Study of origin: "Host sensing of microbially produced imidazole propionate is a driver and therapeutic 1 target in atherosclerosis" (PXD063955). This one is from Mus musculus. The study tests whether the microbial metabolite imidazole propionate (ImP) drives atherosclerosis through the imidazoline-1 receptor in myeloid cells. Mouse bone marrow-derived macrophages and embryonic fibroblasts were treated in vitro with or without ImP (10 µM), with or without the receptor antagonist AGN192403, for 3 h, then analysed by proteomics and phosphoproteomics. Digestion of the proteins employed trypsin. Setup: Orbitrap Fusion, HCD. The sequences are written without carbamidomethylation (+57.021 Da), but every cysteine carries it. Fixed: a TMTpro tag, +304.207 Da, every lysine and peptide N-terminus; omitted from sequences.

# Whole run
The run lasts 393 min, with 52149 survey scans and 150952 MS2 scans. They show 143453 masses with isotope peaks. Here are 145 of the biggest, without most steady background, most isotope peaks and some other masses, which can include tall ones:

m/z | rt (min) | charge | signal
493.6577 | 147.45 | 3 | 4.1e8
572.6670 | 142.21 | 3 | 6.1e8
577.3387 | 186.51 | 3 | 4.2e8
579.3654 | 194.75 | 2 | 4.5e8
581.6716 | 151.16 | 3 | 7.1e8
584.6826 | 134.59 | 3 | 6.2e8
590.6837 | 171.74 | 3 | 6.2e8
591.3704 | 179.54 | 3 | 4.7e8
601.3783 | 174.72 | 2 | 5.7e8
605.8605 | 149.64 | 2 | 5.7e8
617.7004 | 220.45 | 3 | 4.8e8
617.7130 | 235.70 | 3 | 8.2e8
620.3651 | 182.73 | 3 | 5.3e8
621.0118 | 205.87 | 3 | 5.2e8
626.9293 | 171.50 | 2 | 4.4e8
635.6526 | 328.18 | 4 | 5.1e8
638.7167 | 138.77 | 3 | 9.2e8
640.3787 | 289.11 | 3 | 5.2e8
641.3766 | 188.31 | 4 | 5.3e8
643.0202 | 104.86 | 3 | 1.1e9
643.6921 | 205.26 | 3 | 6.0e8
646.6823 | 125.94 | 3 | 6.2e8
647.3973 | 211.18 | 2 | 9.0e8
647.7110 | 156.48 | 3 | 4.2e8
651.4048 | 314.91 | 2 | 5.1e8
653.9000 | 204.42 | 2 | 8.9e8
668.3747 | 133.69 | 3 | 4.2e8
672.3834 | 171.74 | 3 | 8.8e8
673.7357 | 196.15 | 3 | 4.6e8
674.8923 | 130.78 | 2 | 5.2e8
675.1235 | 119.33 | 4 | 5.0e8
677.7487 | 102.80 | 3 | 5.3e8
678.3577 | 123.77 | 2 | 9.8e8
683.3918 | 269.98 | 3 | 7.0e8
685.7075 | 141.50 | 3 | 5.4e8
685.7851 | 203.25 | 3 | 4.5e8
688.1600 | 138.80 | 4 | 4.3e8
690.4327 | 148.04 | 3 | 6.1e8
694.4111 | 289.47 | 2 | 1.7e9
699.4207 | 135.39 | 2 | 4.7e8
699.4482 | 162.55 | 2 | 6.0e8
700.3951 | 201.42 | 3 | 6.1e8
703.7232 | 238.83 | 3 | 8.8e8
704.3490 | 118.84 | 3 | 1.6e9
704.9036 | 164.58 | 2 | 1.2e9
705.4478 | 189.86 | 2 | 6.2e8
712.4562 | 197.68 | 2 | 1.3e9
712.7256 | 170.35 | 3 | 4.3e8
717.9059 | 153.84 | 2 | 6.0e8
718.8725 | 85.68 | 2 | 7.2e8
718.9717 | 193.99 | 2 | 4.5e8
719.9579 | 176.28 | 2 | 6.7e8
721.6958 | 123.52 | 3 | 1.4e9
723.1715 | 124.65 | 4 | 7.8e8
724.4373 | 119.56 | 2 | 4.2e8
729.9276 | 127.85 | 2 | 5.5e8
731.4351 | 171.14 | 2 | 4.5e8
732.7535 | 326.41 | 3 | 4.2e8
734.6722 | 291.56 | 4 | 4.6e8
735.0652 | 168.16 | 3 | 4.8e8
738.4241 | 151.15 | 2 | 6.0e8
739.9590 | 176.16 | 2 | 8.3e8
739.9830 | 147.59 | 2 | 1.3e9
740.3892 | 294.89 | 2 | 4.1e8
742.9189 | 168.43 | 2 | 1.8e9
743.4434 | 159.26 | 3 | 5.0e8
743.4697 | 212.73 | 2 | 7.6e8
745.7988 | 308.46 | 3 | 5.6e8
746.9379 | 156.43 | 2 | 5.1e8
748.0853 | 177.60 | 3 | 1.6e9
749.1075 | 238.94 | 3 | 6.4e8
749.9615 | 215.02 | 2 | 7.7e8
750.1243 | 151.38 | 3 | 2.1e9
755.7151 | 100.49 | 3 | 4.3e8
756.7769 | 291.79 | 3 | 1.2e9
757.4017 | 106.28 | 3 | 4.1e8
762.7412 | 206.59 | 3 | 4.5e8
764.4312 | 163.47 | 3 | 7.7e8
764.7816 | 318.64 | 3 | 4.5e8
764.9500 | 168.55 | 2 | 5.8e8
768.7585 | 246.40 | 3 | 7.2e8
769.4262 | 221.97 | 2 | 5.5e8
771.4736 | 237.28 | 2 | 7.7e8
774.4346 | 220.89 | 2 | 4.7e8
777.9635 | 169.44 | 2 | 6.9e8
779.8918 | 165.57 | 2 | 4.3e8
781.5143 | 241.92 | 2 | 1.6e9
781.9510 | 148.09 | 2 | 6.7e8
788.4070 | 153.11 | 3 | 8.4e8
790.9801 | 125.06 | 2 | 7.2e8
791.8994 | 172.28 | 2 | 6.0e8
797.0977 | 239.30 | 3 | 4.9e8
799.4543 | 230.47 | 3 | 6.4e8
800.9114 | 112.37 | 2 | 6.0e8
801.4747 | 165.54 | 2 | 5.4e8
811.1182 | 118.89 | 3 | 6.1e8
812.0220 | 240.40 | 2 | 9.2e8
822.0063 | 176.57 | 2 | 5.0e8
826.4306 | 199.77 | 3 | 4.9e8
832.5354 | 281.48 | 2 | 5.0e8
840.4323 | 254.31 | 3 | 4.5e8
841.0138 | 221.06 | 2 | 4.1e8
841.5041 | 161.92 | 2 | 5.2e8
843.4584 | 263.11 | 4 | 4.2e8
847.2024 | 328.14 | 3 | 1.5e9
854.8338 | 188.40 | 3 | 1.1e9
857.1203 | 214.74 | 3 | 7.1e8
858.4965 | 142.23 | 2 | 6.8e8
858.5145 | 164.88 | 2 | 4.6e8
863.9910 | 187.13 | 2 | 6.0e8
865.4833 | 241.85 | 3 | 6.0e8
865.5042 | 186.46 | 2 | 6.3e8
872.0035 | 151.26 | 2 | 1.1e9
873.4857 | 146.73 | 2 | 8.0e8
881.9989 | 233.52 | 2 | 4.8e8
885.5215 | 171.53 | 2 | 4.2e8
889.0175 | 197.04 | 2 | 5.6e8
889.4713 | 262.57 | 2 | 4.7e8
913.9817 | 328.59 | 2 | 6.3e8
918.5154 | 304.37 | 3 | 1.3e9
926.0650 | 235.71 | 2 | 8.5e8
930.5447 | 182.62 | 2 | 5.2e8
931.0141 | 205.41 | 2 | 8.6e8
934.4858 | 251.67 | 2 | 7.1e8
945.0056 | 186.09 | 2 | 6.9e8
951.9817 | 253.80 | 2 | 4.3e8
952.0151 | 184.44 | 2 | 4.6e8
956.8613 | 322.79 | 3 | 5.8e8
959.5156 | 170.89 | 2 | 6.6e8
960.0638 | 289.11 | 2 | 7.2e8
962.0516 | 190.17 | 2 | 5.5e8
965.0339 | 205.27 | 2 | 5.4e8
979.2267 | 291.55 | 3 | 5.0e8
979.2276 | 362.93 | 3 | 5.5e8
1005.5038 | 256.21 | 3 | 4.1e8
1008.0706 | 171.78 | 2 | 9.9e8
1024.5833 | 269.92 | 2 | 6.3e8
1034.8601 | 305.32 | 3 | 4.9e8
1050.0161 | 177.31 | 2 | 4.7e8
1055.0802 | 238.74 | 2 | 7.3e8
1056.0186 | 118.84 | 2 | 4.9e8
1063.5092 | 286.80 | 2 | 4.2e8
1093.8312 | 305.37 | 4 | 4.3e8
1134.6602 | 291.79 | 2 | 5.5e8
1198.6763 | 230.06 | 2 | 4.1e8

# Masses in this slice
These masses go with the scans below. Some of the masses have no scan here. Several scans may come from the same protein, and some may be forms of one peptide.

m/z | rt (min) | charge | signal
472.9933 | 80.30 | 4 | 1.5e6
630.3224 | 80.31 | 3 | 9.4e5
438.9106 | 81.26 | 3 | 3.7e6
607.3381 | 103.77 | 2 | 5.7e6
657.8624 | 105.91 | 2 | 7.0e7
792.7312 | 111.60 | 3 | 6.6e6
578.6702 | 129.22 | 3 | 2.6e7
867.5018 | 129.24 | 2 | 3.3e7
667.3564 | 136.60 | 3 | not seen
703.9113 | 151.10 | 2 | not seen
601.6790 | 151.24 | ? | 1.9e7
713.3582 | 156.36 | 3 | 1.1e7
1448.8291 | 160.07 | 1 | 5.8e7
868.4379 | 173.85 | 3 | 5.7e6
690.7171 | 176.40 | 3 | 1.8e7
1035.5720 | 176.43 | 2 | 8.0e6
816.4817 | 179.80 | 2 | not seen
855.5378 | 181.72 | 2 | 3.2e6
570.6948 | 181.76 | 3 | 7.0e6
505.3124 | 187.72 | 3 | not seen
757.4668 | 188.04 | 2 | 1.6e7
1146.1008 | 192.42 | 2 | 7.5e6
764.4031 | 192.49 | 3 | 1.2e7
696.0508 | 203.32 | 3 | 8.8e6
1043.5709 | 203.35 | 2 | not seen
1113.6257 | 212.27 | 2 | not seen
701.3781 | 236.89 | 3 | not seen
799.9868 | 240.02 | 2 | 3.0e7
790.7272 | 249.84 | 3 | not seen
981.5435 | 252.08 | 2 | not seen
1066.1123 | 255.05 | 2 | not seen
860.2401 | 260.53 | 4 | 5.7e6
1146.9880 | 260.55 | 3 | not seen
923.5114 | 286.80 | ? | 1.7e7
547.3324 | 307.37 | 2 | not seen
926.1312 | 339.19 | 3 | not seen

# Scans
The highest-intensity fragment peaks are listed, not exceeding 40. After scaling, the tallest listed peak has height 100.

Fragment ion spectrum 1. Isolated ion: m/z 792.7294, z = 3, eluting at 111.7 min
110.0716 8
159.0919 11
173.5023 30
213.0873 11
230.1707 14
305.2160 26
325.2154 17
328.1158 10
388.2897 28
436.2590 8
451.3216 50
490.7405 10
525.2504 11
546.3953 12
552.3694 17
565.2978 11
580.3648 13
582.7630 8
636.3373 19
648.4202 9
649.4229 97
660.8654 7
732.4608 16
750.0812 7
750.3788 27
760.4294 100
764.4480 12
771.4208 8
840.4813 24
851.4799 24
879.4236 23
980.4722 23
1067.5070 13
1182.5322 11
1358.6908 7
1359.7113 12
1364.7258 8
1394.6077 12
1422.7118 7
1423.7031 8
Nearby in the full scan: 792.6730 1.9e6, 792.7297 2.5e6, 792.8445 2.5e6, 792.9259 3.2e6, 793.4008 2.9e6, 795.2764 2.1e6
Sequences that fit:
#1 MEANETSDETISDPTK, probability 99%
Protein: Zinc finger CCCH domain-containing protein 11A (Zc3h11a, Q6NZF1)
Ions assigned: 213.09 [internal DP]; 305.22 [intact tag]; 325.22 [y3²⁺]; 436.26 [b1]; 451.32 [y1]; 552.37 [y2]; 565.30 [b2]; 636.34 [b3]; 649.42 [y3]; 750.38 [b4]; 764.45 [y4]; 851.48 [y5]; 879.42 [b5]; 980.47 [b6]; 1067.51 [b7]; 1182.53 [b8]; 1394.61 [b10-H2O]

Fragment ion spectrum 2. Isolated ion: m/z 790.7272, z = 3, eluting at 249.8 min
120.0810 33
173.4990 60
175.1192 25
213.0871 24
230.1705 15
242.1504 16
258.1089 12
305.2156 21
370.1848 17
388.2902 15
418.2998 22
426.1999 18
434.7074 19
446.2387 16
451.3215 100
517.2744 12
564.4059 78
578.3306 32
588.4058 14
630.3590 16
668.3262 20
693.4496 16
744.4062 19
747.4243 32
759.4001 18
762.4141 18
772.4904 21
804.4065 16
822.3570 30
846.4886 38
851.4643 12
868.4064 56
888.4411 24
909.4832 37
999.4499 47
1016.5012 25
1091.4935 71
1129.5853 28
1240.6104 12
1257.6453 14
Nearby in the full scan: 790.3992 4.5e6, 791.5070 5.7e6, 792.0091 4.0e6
Sequences that fit:
#1 LCPSFLQEPATPCAFGDR, probability 90%
Protein: tRNA-dihydrouridine(47) synthase [NAD(P)(+)] (Dus3l, A0A0R4IZY9)
Ions assigned: 120.08 [imm F]; 175.12 [y1]; 305.22 [intact tag]; 418.30 [b1]; 426.20 [internal QEPA]; 578.33 [b2]; 744.41 [b4-H2O]; 762.41 [b4]; 822.36 [y7]; 909.48 [b5]; 1091.49 [y10]

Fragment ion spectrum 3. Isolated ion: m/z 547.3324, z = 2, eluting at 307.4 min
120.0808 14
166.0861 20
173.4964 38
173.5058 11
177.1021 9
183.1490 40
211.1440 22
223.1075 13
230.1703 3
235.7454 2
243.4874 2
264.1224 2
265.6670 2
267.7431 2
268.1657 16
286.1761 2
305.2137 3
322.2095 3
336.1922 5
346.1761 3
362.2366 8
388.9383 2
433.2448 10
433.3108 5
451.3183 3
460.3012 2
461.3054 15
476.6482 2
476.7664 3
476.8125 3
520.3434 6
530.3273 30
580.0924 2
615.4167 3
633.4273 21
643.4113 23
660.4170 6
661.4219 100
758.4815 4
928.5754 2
Sequences that fit:
#1 GVSLPLGF, probability 99%
Protein: Hexokinase-2 (Hk2, O08528)
Ions assigned: 120.08 [imm F]; 166.09 [y1]; 183.15 [internal LP-CO]; 211.14 [internal LP]; 223.11 [y2]; 268.17 [internal PLG]; 305.21 [intact tag]; 336.19 [y3]; 362.24 [b1]; 433.24 [y4]; 433.31 [a2]; 461.31 [b2]; 520.34 [a3]; 530.33 [b3-H2O]; 633.43 [a4]; 643.41 [b4-H2O]; 661.42 [b4]; 758.48 [b5]; 928.58 [b7]

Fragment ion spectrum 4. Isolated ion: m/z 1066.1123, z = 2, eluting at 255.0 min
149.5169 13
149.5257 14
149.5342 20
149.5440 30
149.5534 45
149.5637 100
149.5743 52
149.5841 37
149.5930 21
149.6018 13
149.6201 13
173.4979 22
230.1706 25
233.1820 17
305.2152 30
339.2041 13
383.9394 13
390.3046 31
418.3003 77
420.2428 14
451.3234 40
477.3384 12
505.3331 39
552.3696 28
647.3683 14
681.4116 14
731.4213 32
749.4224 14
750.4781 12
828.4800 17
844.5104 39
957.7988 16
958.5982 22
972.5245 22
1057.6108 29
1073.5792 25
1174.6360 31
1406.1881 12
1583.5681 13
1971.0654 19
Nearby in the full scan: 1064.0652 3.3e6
Sequences that fit:
#1 LSPELLTTGSFETK, probability 99%
Protein: Hexokinase-2 (Hk2, O08528)
Ions assigned: 305.22 [intact tag]; 390.30 [a1]; 418.30 [b1]; 451.32 [y1]; 477.34 [a2]; 505.33 [b2]; 552.37 [y2]; 681.41 [y3]; 731.42 [b4]; 828.48 [y4]; 844.51 [b5]; 972.52 [y6]; 1057.61 [precursor-NH3²⁺]; 1073.58 [y7]; 1174.64 [y8]

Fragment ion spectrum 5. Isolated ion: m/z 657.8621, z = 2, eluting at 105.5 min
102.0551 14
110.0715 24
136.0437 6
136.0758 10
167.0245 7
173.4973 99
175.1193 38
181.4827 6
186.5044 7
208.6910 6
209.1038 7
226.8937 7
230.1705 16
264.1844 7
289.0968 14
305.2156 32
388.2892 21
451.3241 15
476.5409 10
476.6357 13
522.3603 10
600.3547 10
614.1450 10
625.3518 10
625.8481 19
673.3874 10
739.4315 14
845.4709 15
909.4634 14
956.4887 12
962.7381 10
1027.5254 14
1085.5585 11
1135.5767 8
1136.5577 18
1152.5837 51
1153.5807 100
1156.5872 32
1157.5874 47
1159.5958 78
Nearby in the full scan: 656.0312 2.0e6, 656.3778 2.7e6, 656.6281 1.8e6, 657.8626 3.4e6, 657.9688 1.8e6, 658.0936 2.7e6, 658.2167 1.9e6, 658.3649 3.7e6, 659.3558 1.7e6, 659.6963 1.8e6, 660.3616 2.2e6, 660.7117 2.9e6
Sequences that fit:
#1 TYGICGAIR, probability 90%
Protein: Small ribosomal subunit protein eS21 (Rps21, Q9CQR2)
Ions assigned: 136.08 [imm Y]; 175.12 [y1]; 305.22 [intact tag]; 739.43 [b4]; 909.46 [y8]; 956.49 [b6]; 1027.53 [b7]

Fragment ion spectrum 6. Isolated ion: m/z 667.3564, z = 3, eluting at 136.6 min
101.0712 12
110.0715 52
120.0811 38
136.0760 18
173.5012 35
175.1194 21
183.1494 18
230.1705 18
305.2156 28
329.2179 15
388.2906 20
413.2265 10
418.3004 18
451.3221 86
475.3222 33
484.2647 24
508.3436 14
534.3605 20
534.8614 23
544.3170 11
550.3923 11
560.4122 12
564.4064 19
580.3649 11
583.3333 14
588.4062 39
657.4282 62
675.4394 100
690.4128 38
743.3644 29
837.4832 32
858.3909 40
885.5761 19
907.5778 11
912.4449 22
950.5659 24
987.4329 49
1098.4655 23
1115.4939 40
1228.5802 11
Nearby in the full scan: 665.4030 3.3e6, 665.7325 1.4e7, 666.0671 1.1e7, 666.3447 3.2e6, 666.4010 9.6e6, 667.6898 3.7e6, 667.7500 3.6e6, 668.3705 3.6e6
Sequences that fit:
#1 LGLSPLQEDCVATHR, probability 99%
Protein: Hexokinase-2 (Hk2, O08528)
Ions assigned: 101.07 [imm Q]; 110.07 [imm H]; 175.12 [y1]; 305.22 [intact tag]; 413.23 [y3]; 418.30 [b1]; 475.32 [b2]; 484.26 [y4]; 560.41 [a3]; 583.33 [y5]; 588.41 [b3]; 657.43 [b4-H2O]; 675.44 [b4]; 743.36 [y6]; 858.39 [y7]; 885.58 [b6]; 987.43 [y8]; 1098.47 [y9-NH3]; 1115.49 [y9]; 1228.58 [y10]
Likely also present: GTINFLHADCDK, charge 3, m/z 667.02; its peaks: 451.32 [y1]; 690.41 [b4]; 837.48 [b5]; 912.44 [y5]; 950.57 [b6]

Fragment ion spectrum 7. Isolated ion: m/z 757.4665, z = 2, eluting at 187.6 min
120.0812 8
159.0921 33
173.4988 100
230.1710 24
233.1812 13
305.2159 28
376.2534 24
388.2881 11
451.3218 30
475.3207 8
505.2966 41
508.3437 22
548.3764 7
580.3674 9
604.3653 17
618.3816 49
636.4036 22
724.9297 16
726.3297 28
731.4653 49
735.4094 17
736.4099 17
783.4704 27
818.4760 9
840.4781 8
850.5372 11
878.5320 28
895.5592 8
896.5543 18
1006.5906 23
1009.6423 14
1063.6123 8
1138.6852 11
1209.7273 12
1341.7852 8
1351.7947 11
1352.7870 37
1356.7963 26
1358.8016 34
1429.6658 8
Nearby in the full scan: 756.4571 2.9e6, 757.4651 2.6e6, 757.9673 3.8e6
Sequences that fit:
#1 AELLFQGK, probability 99%
Protein: Hexokinase-2 (Hk2, O08528)
Ions assigned: 120.08 [imm F]; 305.22 [intact tag]; 376.25 [b1]; 451.32 [y1]; 505.30 [b2]; 508.34 [y2]; 618.38 [b3]; 636.40 [y3]; 731.47 [b4]; 783.47 [y4]; 850.54 [a5]; 878.53 [b5]; 896.55 [y5]; 1006.59 [b6]; 1009.64 [y6]; 1063.61 [b7]; 1138.69 [y7]

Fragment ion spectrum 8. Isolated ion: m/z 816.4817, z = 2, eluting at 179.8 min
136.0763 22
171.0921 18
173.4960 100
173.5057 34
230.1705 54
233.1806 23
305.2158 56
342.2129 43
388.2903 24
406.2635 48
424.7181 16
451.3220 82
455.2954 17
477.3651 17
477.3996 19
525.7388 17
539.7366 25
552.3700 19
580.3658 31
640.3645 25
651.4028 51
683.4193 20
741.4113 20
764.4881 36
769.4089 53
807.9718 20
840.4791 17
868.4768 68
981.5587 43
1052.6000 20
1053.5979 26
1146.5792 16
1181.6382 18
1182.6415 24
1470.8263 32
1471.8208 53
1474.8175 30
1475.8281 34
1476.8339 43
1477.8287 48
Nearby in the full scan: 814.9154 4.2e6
Sequences that fit:
#1 TFSEVLAEK, probability 99%
Protein: Zinc finger CCCH domain-containing protein 11A (Zc3h11a, Q6NZF1)
Ions assigned: 305.22 [intact tag]; 406.26 [b1]; 451.32 [y1]; 580.37 [y2]; 640.36 [b3]; 651.40 [y3]; 741.41 [a4]; 764.49 [y4]; 769.41 [b4]; 807.97 [precursor-NH3²⁺]; 840.48 [a5]; 868.48 [b5]; 981.56 [b6]; 1052.60 [b7]; 1053.60 [b7 13C]; 1181.64 [b8]; 1182.64 [b8 13C]

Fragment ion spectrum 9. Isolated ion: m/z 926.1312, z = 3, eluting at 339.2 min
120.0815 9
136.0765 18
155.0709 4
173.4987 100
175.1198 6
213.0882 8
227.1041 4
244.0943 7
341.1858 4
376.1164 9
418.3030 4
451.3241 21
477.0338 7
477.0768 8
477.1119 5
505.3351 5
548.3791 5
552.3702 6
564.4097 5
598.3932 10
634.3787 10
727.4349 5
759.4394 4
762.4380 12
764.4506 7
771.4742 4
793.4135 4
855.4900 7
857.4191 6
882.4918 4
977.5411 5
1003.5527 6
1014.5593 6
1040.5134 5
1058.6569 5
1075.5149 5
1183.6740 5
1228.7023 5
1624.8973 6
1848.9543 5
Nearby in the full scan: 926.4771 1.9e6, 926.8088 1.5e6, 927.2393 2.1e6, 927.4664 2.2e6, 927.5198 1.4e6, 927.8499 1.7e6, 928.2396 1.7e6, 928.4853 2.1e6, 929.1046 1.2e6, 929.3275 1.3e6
Sequences that fit: not identified

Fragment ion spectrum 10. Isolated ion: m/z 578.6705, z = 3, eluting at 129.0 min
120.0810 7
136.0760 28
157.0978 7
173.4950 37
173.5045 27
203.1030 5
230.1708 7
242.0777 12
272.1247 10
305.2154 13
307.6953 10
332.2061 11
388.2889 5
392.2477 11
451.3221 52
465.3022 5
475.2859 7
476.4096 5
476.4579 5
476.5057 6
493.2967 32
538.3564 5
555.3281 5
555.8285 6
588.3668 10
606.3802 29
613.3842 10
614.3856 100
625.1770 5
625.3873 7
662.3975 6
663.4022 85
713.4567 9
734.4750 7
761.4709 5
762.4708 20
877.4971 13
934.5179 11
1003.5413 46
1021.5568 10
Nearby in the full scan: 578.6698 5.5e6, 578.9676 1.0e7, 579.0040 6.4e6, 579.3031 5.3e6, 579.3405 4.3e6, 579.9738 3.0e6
Sequences that fit:
#1 STIGVDGSVYK, probability 99%
Protein: Hexokinase-2 (Hk2, O08528)
Ions assigned: 136.08 [imm Y]; 157.10 [internal GV]; 272.12 [internal GVD]; 305.22 [intact tag]; 307.70 [y2²⁺]; 392.25 [b1]; 451.32 [y1]; 465.30 [a2]; 475.29 [b2-H2O]; 493.30 [b2]; 588.37 [b3-H2O]; 606.38 [b3]; 614.39 [y2]; 663.40 [b4]; 713.46 [y3]; 734.48 [a5]; 762.47 [b5]; 877.50 [b6]; 934.52 [b7]; 1003.54 [b8-H2O]; 1021.56 [b8]

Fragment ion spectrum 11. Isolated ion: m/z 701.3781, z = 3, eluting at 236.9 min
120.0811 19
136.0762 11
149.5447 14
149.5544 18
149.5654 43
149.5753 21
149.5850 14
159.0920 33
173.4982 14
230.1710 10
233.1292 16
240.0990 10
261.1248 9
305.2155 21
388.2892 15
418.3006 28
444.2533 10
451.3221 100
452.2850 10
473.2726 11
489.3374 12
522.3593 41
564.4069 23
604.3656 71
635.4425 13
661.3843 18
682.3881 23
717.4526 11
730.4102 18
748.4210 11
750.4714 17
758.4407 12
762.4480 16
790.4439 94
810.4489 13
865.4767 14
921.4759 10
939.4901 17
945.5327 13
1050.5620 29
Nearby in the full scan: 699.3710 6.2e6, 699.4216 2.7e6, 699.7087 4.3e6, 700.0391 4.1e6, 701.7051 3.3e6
Sequences that fit:
#1 LADWPYIEQCAK, probability 99%
Protein: tRNA-dihydrouridine(47) synthase [NAD(P)(+)] (Dus3l, A0A0R4IZY9)
Ions assigned: 136.08 [imm Y]; 159.09 [imm W]; 233.13 [internal PY-CO]; 261.12 [internal PY]; 305.22 [intact tag]; 418.30 [b1]; 451.32 [y1]; 489.34 [b2]; 522.36 [y2]; 604.37 [b3]; 682.39 [y3]; 762.45 [a4]; 790.44 [b4]; 810.45 [y4]; 921.48 [y5-H2O]; 939.49 [y5]; 1050.56 [b6]

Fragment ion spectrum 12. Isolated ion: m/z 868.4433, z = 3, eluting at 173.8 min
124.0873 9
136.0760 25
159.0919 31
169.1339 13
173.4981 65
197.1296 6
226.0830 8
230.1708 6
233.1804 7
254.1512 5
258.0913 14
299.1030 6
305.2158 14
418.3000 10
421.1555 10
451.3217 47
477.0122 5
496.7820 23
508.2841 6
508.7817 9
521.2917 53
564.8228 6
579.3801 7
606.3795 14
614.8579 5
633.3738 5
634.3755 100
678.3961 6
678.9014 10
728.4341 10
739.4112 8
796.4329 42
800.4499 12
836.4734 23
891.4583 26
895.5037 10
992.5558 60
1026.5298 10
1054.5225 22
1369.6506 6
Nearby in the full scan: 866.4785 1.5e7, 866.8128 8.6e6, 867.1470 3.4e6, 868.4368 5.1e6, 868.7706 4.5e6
Sequences that fit:
#1 SEIPCYWENQPVGCQK, probability 90%
Protein: Zinc finger CCCH domain-containing protein 11A (Zc3h11a, Q6NZF1)
Ions assigned: 136.08 [imm Y]; 159.09 [imm W]; 169.13 [internal PV-CO]; 197.13 [internal PV]; 254.15 [internal PVG]; 258.09 [internal PC]; 305.22 [intact tag]; 421.16 [internal PCY]; 451.32 [y1]; 496.78 [y6²⁺]; 521.29 [b2]; 579.38 [y2]; 606.38 [a3]; 634.38 [b3]; 739.41 [y3]; 796.43 [y4]; 891.46 [b5]; 895.50 [y5]; 992.56 [y6]; 1026.53 [a6]; 1054.52 [b6]; 1369.65 [b8]

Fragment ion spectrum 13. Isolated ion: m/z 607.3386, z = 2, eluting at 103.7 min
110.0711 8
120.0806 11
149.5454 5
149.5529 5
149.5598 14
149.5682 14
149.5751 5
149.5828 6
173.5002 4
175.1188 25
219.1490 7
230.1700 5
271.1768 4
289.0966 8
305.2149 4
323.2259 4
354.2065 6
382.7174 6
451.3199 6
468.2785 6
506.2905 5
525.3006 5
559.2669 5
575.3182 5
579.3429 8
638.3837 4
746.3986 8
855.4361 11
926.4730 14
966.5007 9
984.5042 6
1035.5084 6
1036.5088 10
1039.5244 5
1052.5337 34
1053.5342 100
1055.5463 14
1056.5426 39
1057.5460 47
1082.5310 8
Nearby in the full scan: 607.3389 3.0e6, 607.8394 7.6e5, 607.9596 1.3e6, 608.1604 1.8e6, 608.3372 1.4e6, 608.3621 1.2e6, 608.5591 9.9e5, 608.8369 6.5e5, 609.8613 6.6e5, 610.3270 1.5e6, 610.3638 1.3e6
Compared with scan 5, this peptide measures about 101.05 Da lighter. Shared peaks include that scan's y1. Shifted by that mass: that scan's b4 to 638.38 (b3 here), b6 to 855.44 (b5 here), b7 to 926.47 (b6 here).
Sequences that fit:
#1 YGICGAIR, probability 99%
Protein: Small ribosomal subunit protein eS21 (Rps21, Q9CQR2)
Ions assigned: 175.12 [y1]; 271.18 [y2-NH3]; 305.21 [intact tag]; 468.28 [b1]; 525.30 [b2]; 559.27 [y5-NH3]; 638.38 [b3]; 746.40 [y7]; 855.44 [b5]; 926.47 [b6]

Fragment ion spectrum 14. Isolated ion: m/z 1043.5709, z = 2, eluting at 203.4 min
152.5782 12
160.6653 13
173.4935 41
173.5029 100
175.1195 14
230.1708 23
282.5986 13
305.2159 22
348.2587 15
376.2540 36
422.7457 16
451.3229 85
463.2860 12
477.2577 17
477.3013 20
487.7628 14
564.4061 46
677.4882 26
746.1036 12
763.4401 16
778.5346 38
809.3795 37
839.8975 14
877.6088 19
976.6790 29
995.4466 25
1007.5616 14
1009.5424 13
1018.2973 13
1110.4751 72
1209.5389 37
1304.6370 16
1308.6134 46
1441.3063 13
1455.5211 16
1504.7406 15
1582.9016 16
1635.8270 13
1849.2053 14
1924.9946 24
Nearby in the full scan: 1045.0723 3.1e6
Sequences that fit:
#1 ASGCEGEDVVTLLK, probability 99%
Protein: Hexokinase-2 (Hk2, O08528)
Ions assigned: 305.22 [intact tag]; 348.26 [a1]; 376.25 [b1]; 451.32 [y1]; 463.29 [b2]; 564.41 [y2]; 677.49 [y3]; 778.53 [y4]; 809.38 [b5]; 877.61 [y5]; 976.68 [y6]; 995.45 [b7]; 1110.48 [b8]; 1209.54 [b9]; 1308.61 [b10]; 1504.74 [b12-H2O]; 1635.83 [b13]

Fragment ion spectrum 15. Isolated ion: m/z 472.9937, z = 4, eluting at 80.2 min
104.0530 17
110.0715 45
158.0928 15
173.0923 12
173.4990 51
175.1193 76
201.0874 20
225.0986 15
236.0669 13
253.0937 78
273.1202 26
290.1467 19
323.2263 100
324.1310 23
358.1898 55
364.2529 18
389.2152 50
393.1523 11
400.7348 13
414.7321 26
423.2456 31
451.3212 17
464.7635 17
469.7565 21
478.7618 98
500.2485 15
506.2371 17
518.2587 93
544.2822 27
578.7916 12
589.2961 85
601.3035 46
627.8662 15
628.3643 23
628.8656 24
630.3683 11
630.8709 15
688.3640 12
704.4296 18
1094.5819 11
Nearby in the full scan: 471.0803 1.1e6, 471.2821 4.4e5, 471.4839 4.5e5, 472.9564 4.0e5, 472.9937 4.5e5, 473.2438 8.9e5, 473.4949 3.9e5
Sequences that fit:
#1 DHASIQMNVAEVDR, probability 99%
Protein: Small ribosomal subunit protein eS21 (Rps21, Q9CQR2)
Ions assigned: 104.05 [imm M]; 110.07 [imm H]; 158.09 [y1-NH3]; 173.09 [internal AE-CO]; 175.12 [y1]; 201.09 [internal AE]; 273.12 [y2-NH3]; 290.15 [y2]; 358.19 [b4²⁺]; 389.22 [y3]; 414.73 [b5²⁺]; 469.76 [b6-H2O²⁺]; 478.76 [b6²⁺]; 500.25 [y4-H2O]; 518.26 [y4]; 544.28 [b7²⁺]; 578.79 [y10-H2O²⁺]; 589.30 [y5]; 601.30 [b8²⁺]; 688.36 [y6]

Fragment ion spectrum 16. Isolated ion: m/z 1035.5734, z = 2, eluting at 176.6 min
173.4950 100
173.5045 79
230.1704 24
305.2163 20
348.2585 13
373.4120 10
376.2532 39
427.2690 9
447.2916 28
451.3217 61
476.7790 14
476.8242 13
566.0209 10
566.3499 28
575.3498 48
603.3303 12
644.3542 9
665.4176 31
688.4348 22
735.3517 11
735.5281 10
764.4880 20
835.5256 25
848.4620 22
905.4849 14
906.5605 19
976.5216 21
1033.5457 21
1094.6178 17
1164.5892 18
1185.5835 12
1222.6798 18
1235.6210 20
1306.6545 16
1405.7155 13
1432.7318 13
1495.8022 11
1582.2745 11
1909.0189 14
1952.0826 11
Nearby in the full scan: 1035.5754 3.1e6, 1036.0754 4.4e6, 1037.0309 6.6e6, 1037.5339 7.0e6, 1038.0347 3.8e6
Sequences that fit:
#1 AAQLCGAGMAAVVDK, probability 99%
Protein: Hexokinase-2 (Hk2, O08528)
Ions assigned: 305.22 [intact tag]; 348.26 [a1]; 376.25 [b1]; 447.29 [b2]; 451.32 [y1]; 566.35 [y2]; 575.35 [b3]; 603.33 [y10-NH3²⁺]; 665.42 [y3]; 688.43 [b4]; 764.49 [y4]; 835.53 [y5]; 848.46 [b5]; 905.48 [b6]; 906.56 [y6]; 976.52 [b7]; 1033.55 [b8]; 1094.62 [y8]; 1164.59 [b9]; 1222.68 [y10]; 1235.62 [b10]; 1306.65 [b11]; 1405.72 [b12]; 1495.80 [y12]

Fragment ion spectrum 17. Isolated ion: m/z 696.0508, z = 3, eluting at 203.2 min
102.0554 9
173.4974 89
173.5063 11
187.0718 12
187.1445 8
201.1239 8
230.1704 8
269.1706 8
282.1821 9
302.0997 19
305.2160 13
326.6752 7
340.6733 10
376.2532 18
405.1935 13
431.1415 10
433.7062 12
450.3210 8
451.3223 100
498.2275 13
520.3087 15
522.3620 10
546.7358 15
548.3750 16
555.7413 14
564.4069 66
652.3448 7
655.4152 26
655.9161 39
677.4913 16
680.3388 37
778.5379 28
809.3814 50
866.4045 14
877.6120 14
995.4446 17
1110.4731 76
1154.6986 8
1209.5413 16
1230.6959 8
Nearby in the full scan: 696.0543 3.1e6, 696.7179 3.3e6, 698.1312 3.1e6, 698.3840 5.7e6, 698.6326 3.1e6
Same neutral mass as scan 14, in a different charge state and at about the same time. Recurring here: scan 14's b7, b8, b9, y1, y2, y3, y4 and y5.
Sequences that fit:
#1 ASGCEGEDVVTLLK, probability 99%
Protein: Hexokinase-2 (Hk2, O08528)
Ions assigned: 102.06 [imm E]; 187.07 [internal EG]; 201.12 [internal VT]; 302.10 [internal GED]; 305.22 [intact tag]; 376.25 [b1]; 431.14 [internal EGED]; 451.32 [y1]; 520.31 [b3]; 564.41 [y2]; 652.34 [a4]; 677.49 [y3]; 680.34 [b4]; 778.54 [y4]; 809.38 [b5]; 866.40 [b6]; 877.61 [y5]; 995.44 [b7]; 1110.47 [b8]; 1209.54 [b9]

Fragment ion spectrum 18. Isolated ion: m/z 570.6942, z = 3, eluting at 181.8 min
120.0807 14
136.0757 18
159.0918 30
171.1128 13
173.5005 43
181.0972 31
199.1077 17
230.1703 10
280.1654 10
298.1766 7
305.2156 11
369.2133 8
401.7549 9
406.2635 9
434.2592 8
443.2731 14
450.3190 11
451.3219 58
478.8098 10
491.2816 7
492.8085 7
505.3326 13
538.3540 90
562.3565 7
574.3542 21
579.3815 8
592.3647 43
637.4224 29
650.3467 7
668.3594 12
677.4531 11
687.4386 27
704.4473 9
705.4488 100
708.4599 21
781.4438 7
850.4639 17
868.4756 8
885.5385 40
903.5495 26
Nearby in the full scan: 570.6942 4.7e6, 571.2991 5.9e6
Sequences that fit:
#1 TVSLPTVAVSK, probability 99%
Protein: Zinc finger CCCH domain-containing protein 11A (Zc3h11a, Q6NZF1)
Ions assigned: 171.11 [internal VA]; 181.10 [internal PT-H2O]; 199.11 [internal PT]; 280.17 [internal SLP-H2O]; 298.18 [internal SLP]; 305.22 [intact tag]; 369.21 [internal PTVA]; 406.26 [b1]; 451.32 [y1]; 505.33 [b2]; 538.35 [y2]; 574.35 [b3-H2O]; 592.36 [b3]; 637.42 [y3]; 677.45 [a4]; 687.44 [b4-H2O]; 705.45 [b4]; 708.46 [y4]; 885.54 [b6-H2O]; 903.55 [b6]

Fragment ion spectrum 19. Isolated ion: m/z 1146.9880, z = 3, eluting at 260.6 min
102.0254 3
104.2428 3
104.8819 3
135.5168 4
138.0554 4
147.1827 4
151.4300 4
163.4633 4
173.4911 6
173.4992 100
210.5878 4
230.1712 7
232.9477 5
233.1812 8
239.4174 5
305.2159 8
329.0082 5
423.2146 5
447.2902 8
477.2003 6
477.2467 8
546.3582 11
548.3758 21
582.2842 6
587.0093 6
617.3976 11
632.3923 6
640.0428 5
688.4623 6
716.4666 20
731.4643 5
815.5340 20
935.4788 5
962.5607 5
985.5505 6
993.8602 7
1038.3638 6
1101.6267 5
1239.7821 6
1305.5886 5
Sequences that fit:
#1 AAVAVVPLLSEDKPVTMSETENPK as its M+1 isotope, probability 80%
#2 AAVAVVPLLSEDKPVTMSETEN[+0.9840]PK, probability 10%
Protein: Zinc finger CCCH domain-containing protein 11A (Zc3h11a, Q6NZF1)
Ions assigned (top candidate): 305.22 [intact tag]; 447.29 [b2]; 546.36 [b3]; 548.38 [y2]; 617.40 [b4]; 716.47 [b5]; 815.53 [b6]

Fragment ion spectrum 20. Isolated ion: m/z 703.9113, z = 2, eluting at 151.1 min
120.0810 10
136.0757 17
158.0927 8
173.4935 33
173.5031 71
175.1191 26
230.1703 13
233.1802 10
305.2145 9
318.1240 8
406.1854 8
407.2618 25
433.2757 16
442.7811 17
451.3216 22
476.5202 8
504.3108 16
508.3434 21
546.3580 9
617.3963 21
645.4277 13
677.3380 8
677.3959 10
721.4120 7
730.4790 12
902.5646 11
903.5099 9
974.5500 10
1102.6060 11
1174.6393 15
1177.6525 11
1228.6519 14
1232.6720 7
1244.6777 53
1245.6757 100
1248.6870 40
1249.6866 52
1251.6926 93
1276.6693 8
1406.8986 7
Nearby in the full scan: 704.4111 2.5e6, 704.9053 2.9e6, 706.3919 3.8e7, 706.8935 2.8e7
Sequences that fit:
#1 GAALITAVACR, probability 99%
Protein: Hexokinase-2 (Hk2, O08528)
Ions assigned: 158.09 [y1-NH3]; 175.12 [y1]; 305.21 [intact tag]; 318.12 [y2-NH3]; 406.19 [y3]; 433.28 [b2]; 504.31 [b3]; 617.40 [b4]; 677.34 [y6]; 730.48 [b5]; 902.56 [b7]; 903.51 [y8]; 974.55 [y9]

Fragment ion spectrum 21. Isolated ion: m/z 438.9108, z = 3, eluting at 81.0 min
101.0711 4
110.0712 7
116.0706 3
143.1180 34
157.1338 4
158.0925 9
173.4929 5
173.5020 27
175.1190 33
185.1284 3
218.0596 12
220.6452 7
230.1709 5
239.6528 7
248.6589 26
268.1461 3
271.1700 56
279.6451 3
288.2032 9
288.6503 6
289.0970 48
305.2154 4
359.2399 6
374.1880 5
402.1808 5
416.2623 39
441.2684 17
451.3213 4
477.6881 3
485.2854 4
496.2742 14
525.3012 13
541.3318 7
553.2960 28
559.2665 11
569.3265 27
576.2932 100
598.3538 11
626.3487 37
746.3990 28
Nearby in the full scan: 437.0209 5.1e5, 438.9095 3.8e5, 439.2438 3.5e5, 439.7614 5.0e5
Against scan 13, this peptide measures about 101.05 Da heavier. The peaks in common include that scan's y1 and y7. Moved by the same mass: that scan's b1 to 569.33 (b2 here), b2 to 626.35 (b3 here).
Sequences that fit:
#1 TYGICGAIR, probability 99%
Protein: Small ribosomal subunit protein eS21 (Rps21, Q9CQR2)
Ions assigned: 157.13 [internal AI-CO]; 158.09 [y1-NH3]; 175.12 [y1]; 185.13 [internal AI]; 218.06 [internal CG]; 288.20 [y2]; 288.65 [y5²⁺]; 289.10 [internal CGA]; 305.22 [intact tag]; 359.24 [y3]; 402.18 [internal ICGA]; 416.26 [y4]; 541.33 [a2]; 559.27 [y5-NH3]; 569.33 [b2]; 576.29 [y5]; 598.35 [a3]; 626.35 [b3]; 746.40 [y7]

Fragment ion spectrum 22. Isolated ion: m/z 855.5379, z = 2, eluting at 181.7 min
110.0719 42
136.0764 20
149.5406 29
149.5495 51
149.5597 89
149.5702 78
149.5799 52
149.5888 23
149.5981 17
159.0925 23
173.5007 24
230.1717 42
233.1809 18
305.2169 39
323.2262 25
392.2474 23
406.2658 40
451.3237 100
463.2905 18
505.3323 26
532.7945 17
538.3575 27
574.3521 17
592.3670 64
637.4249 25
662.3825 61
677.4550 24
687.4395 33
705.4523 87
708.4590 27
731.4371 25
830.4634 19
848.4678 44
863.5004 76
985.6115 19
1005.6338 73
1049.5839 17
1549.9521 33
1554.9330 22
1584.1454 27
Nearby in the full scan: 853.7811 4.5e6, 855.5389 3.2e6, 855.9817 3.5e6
Same neutral mass as scan 18, at another charge and at about the same time. The peaks in common include that scan's b1, b2, b3, b4, y1, y2, y3 and y4.
Sequences that fit:
#1 TVSLPTVAVSK, probability 99%
Protein: Zinc finger CCCH domain-containing protein 11A (Zc3h11a, Q6NZF1)
Ions assigned: 305.22 [intact tag]; 406.27 [b1]; 451.32 [y1]; 505.33 [b2]; 538.36 [y2]; 574.35 [b3-H2O]; 592.37 [b3]; 637.42 [y3]; 677.46 [a4]; 687.44 [b4-H2O]; 705.45 [b4]; 708.46 [y4]; 1005.63 [y7]

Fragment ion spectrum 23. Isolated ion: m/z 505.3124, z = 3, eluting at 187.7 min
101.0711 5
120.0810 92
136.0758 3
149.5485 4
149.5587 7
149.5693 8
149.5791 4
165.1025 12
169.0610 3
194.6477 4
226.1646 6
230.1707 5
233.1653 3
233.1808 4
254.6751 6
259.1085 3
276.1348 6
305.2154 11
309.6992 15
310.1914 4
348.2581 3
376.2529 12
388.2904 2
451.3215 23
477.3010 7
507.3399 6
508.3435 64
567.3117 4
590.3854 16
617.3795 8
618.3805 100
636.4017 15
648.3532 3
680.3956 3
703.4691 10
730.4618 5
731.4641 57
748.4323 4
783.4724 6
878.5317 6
Same neutral mass as scan 7, in a different charge state and at about the same time. Recurring here: scan 7's b1, b3, b4, b5, y1, y2, y3 and y4.
Sequences that fit:
#1 AELLFQGK, probability 99%
Protein: Hexokinase-2 (Hk2, O08528)
Ions assigned: 101.07 [imm Q]; 120.08 [imm F]; 226.16 [y1²⁺]; 254.68 [y2²⁺]; 276.13 [internal FQ]; 305.22 [intact tag]; 310.19 [y3-NH3²⁺]; 348.26 [a1]; 376.25 [b1]; 451.32 [y1]; 477.30 [a2]; 508.34 [y2]; 590.39 [a3]; 618.38 [b3]; 636.40 [y3]; 703.47 [a4]; 731.46 [b4]; 783.47 [y4]; 878.53 [b5]

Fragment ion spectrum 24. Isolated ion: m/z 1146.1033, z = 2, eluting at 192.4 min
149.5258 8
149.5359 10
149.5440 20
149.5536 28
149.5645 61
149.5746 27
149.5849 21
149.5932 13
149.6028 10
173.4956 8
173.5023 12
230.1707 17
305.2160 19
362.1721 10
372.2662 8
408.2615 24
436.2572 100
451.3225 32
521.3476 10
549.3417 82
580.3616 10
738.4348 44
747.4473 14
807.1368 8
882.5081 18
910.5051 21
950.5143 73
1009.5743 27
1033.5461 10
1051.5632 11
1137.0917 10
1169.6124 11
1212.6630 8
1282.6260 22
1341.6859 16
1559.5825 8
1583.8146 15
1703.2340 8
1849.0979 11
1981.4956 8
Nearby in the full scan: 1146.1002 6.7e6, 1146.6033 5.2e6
Sequences that fit:
#1 MLPTYVCATPDGTEK, probability 99%
Protein: Hexokinase-2 (Hk2, O08528)
Ions assigned: 305.22 [intact tag]; 362.17 [internal PTY]; 408.26 [a1]; 436.26 [b1]; 451.32 [y1]; 521.35 [a2]; 549.34 [b2]; 580.36 [y2]; 738.43 [y4]; 747.45 [b4]; 882.51 [a5]; 910.51 [b5]; 950.51 [y6]; 1009.57 [b6]; 1033.55 [y7-H2O]; 1051.56 [y7]; 1137.09 [precursor-H2O²⁺]; 1169.61 [b7]; 1282.63 [y9]; 1341.69 [b9]

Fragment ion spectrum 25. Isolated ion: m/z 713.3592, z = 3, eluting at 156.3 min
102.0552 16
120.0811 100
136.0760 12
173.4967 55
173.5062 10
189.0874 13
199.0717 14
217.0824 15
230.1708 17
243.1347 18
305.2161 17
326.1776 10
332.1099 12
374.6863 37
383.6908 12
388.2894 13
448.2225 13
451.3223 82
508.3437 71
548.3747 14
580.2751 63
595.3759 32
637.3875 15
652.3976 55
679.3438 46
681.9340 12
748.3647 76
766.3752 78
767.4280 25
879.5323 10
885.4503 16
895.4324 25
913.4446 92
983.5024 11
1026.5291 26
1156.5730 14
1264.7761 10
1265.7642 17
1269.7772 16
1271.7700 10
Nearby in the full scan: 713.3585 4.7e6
Sequences that fit:
#1 CDVSFLESEDGSGK, probability 99%
Protein: Hexokinase-2 (Hk2, O08528)
Ions assigned: 102.06 [imm E]; 120.08 [imm F]; 189.09 [internal ES-CO]; 199.07 [internal ES-H2O]; 217.08 [internal ES]; 243.13 [internal LE]; 305.22 [intact tag]; 332.11 [internal SED]; 451.32 [y1]; 508.34 [y2]; 580.28 [b2]; 595.38 [y3]; 652.40 [y4]; 679.34 [b3]; 748.36 [b4-H2O]; 766.38 [b4]; 767.43 [y5]; 885.45 [a5]; 895.43 [b5-H2O]; 913.44 [b5]; 983.50 [y7]; 1026.53 [b6]

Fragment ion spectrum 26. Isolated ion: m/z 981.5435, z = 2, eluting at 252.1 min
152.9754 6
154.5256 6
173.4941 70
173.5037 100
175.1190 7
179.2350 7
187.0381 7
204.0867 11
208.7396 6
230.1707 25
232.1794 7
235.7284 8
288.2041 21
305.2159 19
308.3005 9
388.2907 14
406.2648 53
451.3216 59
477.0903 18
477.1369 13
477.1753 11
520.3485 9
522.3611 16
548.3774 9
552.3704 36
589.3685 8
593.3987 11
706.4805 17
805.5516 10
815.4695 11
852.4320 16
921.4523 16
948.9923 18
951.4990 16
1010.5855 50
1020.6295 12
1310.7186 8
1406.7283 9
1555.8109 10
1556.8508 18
Sequences that fit: unassigned

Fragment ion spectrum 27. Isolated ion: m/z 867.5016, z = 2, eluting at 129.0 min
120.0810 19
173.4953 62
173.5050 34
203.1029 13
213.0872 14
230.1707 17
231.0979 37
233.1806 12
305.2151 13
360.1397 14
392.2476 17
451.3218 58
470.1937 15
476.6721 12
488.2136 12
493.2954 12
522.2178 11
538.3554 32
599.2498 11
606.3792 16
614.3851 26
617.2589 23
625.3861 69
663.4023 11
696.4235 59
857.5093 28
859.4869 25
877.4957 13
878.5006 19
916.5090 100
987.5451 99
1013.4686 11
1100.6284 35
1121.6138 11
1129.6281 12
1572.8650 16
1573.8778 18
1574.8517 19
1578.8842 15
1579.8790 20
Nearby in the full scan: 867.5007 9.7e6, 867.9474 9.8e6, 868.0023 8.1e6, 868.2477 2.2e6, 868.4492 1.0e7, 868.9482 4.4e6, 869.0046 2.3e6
Same neutral mass as scan 10, at another charge and at about the same time. Recurring here: that scan's b1, b2, b3, b4, b6, y1 and y2.
Sequences that fit:
#1 STIGVDGSVYK, probability 99%
Protein: Hexokinase-2 (Hk2, O08528)
Ions assigned: 305.22 [intact tag]; 392.25 [b1]; 451.32 [y1]; 493.30 [b2]; 606.38 [b3]; 614.39 [y2]; 663.40 [b4]; 696.42 [y3-NH3]; 857.51 [y5]; 859.49 [b6-H2O]; 877.50 [b6]; 916.51 [b7-H2O]

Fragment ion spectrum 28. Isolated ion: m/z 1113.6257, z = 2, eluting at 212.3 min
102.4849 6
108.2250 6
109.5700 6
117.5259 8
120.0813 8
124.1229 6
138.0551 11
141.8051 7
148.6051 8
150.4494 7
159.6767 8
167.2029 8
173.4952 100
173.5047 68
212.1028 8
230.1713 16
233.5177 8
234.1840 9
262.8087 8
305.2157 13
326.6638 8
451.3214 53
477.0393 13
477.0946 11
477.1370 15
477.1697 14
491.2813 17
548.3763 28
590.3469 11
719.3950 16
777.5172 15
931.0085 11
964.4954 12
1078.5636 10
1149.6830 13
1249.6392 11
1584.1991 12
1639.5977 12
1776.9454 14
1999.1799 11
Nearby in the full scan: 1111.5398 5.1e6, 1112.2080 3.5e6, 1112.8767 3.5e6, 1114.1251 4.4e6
Sequences that fit:
#1 GEVETSGIGDSILNVK, probability 99%
Protein: Zinc finger CCCH domain-containing protein 11A (Zc3h11a, Q6NZF1)
Ions assigned: 305.22 [intact tag]; 451.32 [y1]; 491.28 [b2]; 590.35 [b3]; 719.40 [b4]; 777.52 [y4]; 964.50 [b7]; 1149.68 [y8]; 1249.64 [b10]

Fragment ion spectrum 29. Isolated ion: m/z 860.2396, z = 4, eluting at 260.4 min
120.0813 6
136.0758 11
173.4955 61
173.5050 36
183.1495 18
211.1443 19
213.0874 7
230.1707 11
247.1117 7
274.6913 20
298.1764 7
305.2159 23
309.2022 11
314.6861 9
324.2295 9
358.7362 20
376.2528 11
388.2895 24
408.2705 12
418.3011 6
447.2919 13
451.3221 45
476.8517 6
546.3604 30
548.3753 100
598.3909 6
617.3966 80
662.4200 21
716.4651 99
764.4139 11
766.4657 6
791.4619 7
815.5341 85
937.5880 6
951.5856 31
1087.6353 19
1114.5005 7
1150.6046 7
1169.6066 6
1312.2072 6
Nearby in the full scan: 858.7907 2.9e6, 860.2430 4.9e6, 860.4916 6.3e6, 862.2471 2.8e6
Sequences that fit:
#1 AAVAVVPLLSEDKPVTMSETENPK, probability 99%
Protein: Zinc finger CCCH domain-containing protein 11A (Zc3h11a, Q6NZF1)
Ions assigned: 183.15 [internal PL-CO]; 211.14 [internal PL]; 274.69 [y2²⁺]; 298.18 [internal PVT]; 305.22 [intact tag]; 324.23 [internal PLL]; 376.25 [b1]; 447.29 [b2]; 451.32 [y1]; 546.36 [b3]; 548.38 [y2]; 617.40 [b4]; 662.42 [y3]; 716.47 [b5]; 764.41 [internal SEDK]; 791.46 [y4]; 815.53 [b6]; 951.59 [b13²⁺]; 1150.60 [y15²⁺]; 1312.21 [y18²⁺]

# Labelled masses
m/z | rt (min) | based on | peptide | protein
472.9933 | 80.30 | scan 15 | DHASIQMNVAEVDR | Rps21
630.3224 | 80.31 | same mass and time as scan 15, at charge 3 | DHASIQMNVAEVDR | Rps21
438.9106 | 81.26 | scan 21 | TYGICGAIR | Rps21
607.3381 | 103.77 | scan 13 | YGICGAIR | Rps21
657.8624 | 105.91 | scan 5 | TYGICGAIR | Rps21
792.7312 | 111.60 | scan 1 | MEANETSDETISDPTK | Zc3h11a
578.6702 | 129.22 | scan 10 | STIGVDGSVYK | Hk2
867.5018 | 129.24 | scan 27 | STIGVDGSVYK | Hk2
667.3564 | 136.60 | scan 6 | LGLSPLQEDCVATHR | Hk2
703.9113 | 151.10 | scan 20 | GAALITAVACR | Hk2
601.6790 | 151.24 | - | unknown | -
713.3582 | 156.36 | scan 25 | CDVSFLESEDGSGK | Hk2
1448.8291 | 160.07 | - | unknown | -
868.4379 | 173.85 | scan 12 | SEIPCYWENQPVGCQK | Zc3h11a
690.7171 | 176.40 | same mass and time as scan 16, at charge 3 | AAQLCGAGMAAVVDK | Hk2
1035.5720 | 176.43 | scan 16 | AAQLCGAGMAAVVDK | Hk2
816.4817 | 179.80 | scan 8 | TFSEVLAEK | Zc3h11a
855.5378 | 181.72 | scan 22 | TVSLPTVAVSK | Zc3h11a
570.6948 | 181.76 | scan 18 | TVSLPTVAVSK | Zc3h11a
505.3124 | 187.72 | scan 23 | AELLFQGK | Hk2
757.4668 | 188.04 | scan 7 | AELLFQGK | Hk2
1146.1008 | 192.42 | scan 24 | MLPTYVCATPDGTEK | Hk2
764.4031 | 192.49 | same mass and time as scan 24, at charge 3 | MLPTYVCATPDGTEK | Hk2
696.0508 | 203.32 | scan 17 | ASGCEGEDVVTLLK | Hk2
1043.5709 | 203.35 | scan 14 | ASGCEGEDVVTLLK | Hk2
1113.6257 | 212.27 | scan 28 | GEVETSGIGDSILNVK | Zc3h11a
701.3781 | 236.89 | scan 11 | LADWPYIEQCAK | Dus3l
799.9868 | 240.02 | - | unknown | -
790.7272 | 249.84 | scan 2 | LCPSFLQEPATPCAFGDR | Dus3l
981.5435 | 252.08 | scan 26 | unknown | -
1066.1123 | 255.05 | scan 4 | LSPELLTTGSFETK | Hk2
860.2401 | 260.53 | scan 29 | AAVAVVPLLSEDKPVTMSETENPK | Zc3h11a
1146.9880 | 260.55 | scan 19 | AAVAVVPLLSEDKPVTMSETENPK as its M+1 isotope (uncertain) | Zc3h11a
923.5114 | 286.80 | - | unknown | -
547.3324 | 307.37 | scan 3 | GVSLPLGF | Hk2
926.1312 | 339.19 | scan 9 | unknown | -

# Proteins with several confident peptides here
- Scans 1, 8, 12, 18, 19, 22, 28 and 29: 6 peptides of Zinc finger CCCH domain-containing protein 11A (Zc3h11a, Q6NZF1). These scans cover residues 62-77, 381-389, 419-429, 515-530, 602-617 and 682-705 of its 792 residues.
- Scans 2 and 11: 2 peptides of tRNA-dihydrouridine(47) synthase [NAD(P)(+)] (Dus3l, A0A0R4IZY9). These scans cover residues 112-129 and 463-474 of its 637 residues.
- Scans 3, 4, 6, 7, 10, 14, 16, 17, 20, 23, 24, 25 and 27: 10 peptides of Hexokinase-2 (Hk2, O08528). These scans cover residues 316-337, 359-373, 408-418, 511-525, 593-600, 625-638, 830-844 and 886-910 of its 917 residues.
- Scans 5, 13, 15 and 21: 3 peptides of Small ribosomal subunit protein eS21 (Rps21, Q9CQR2). These scans cover residues 28-41 and 52-60 of its 83 residues.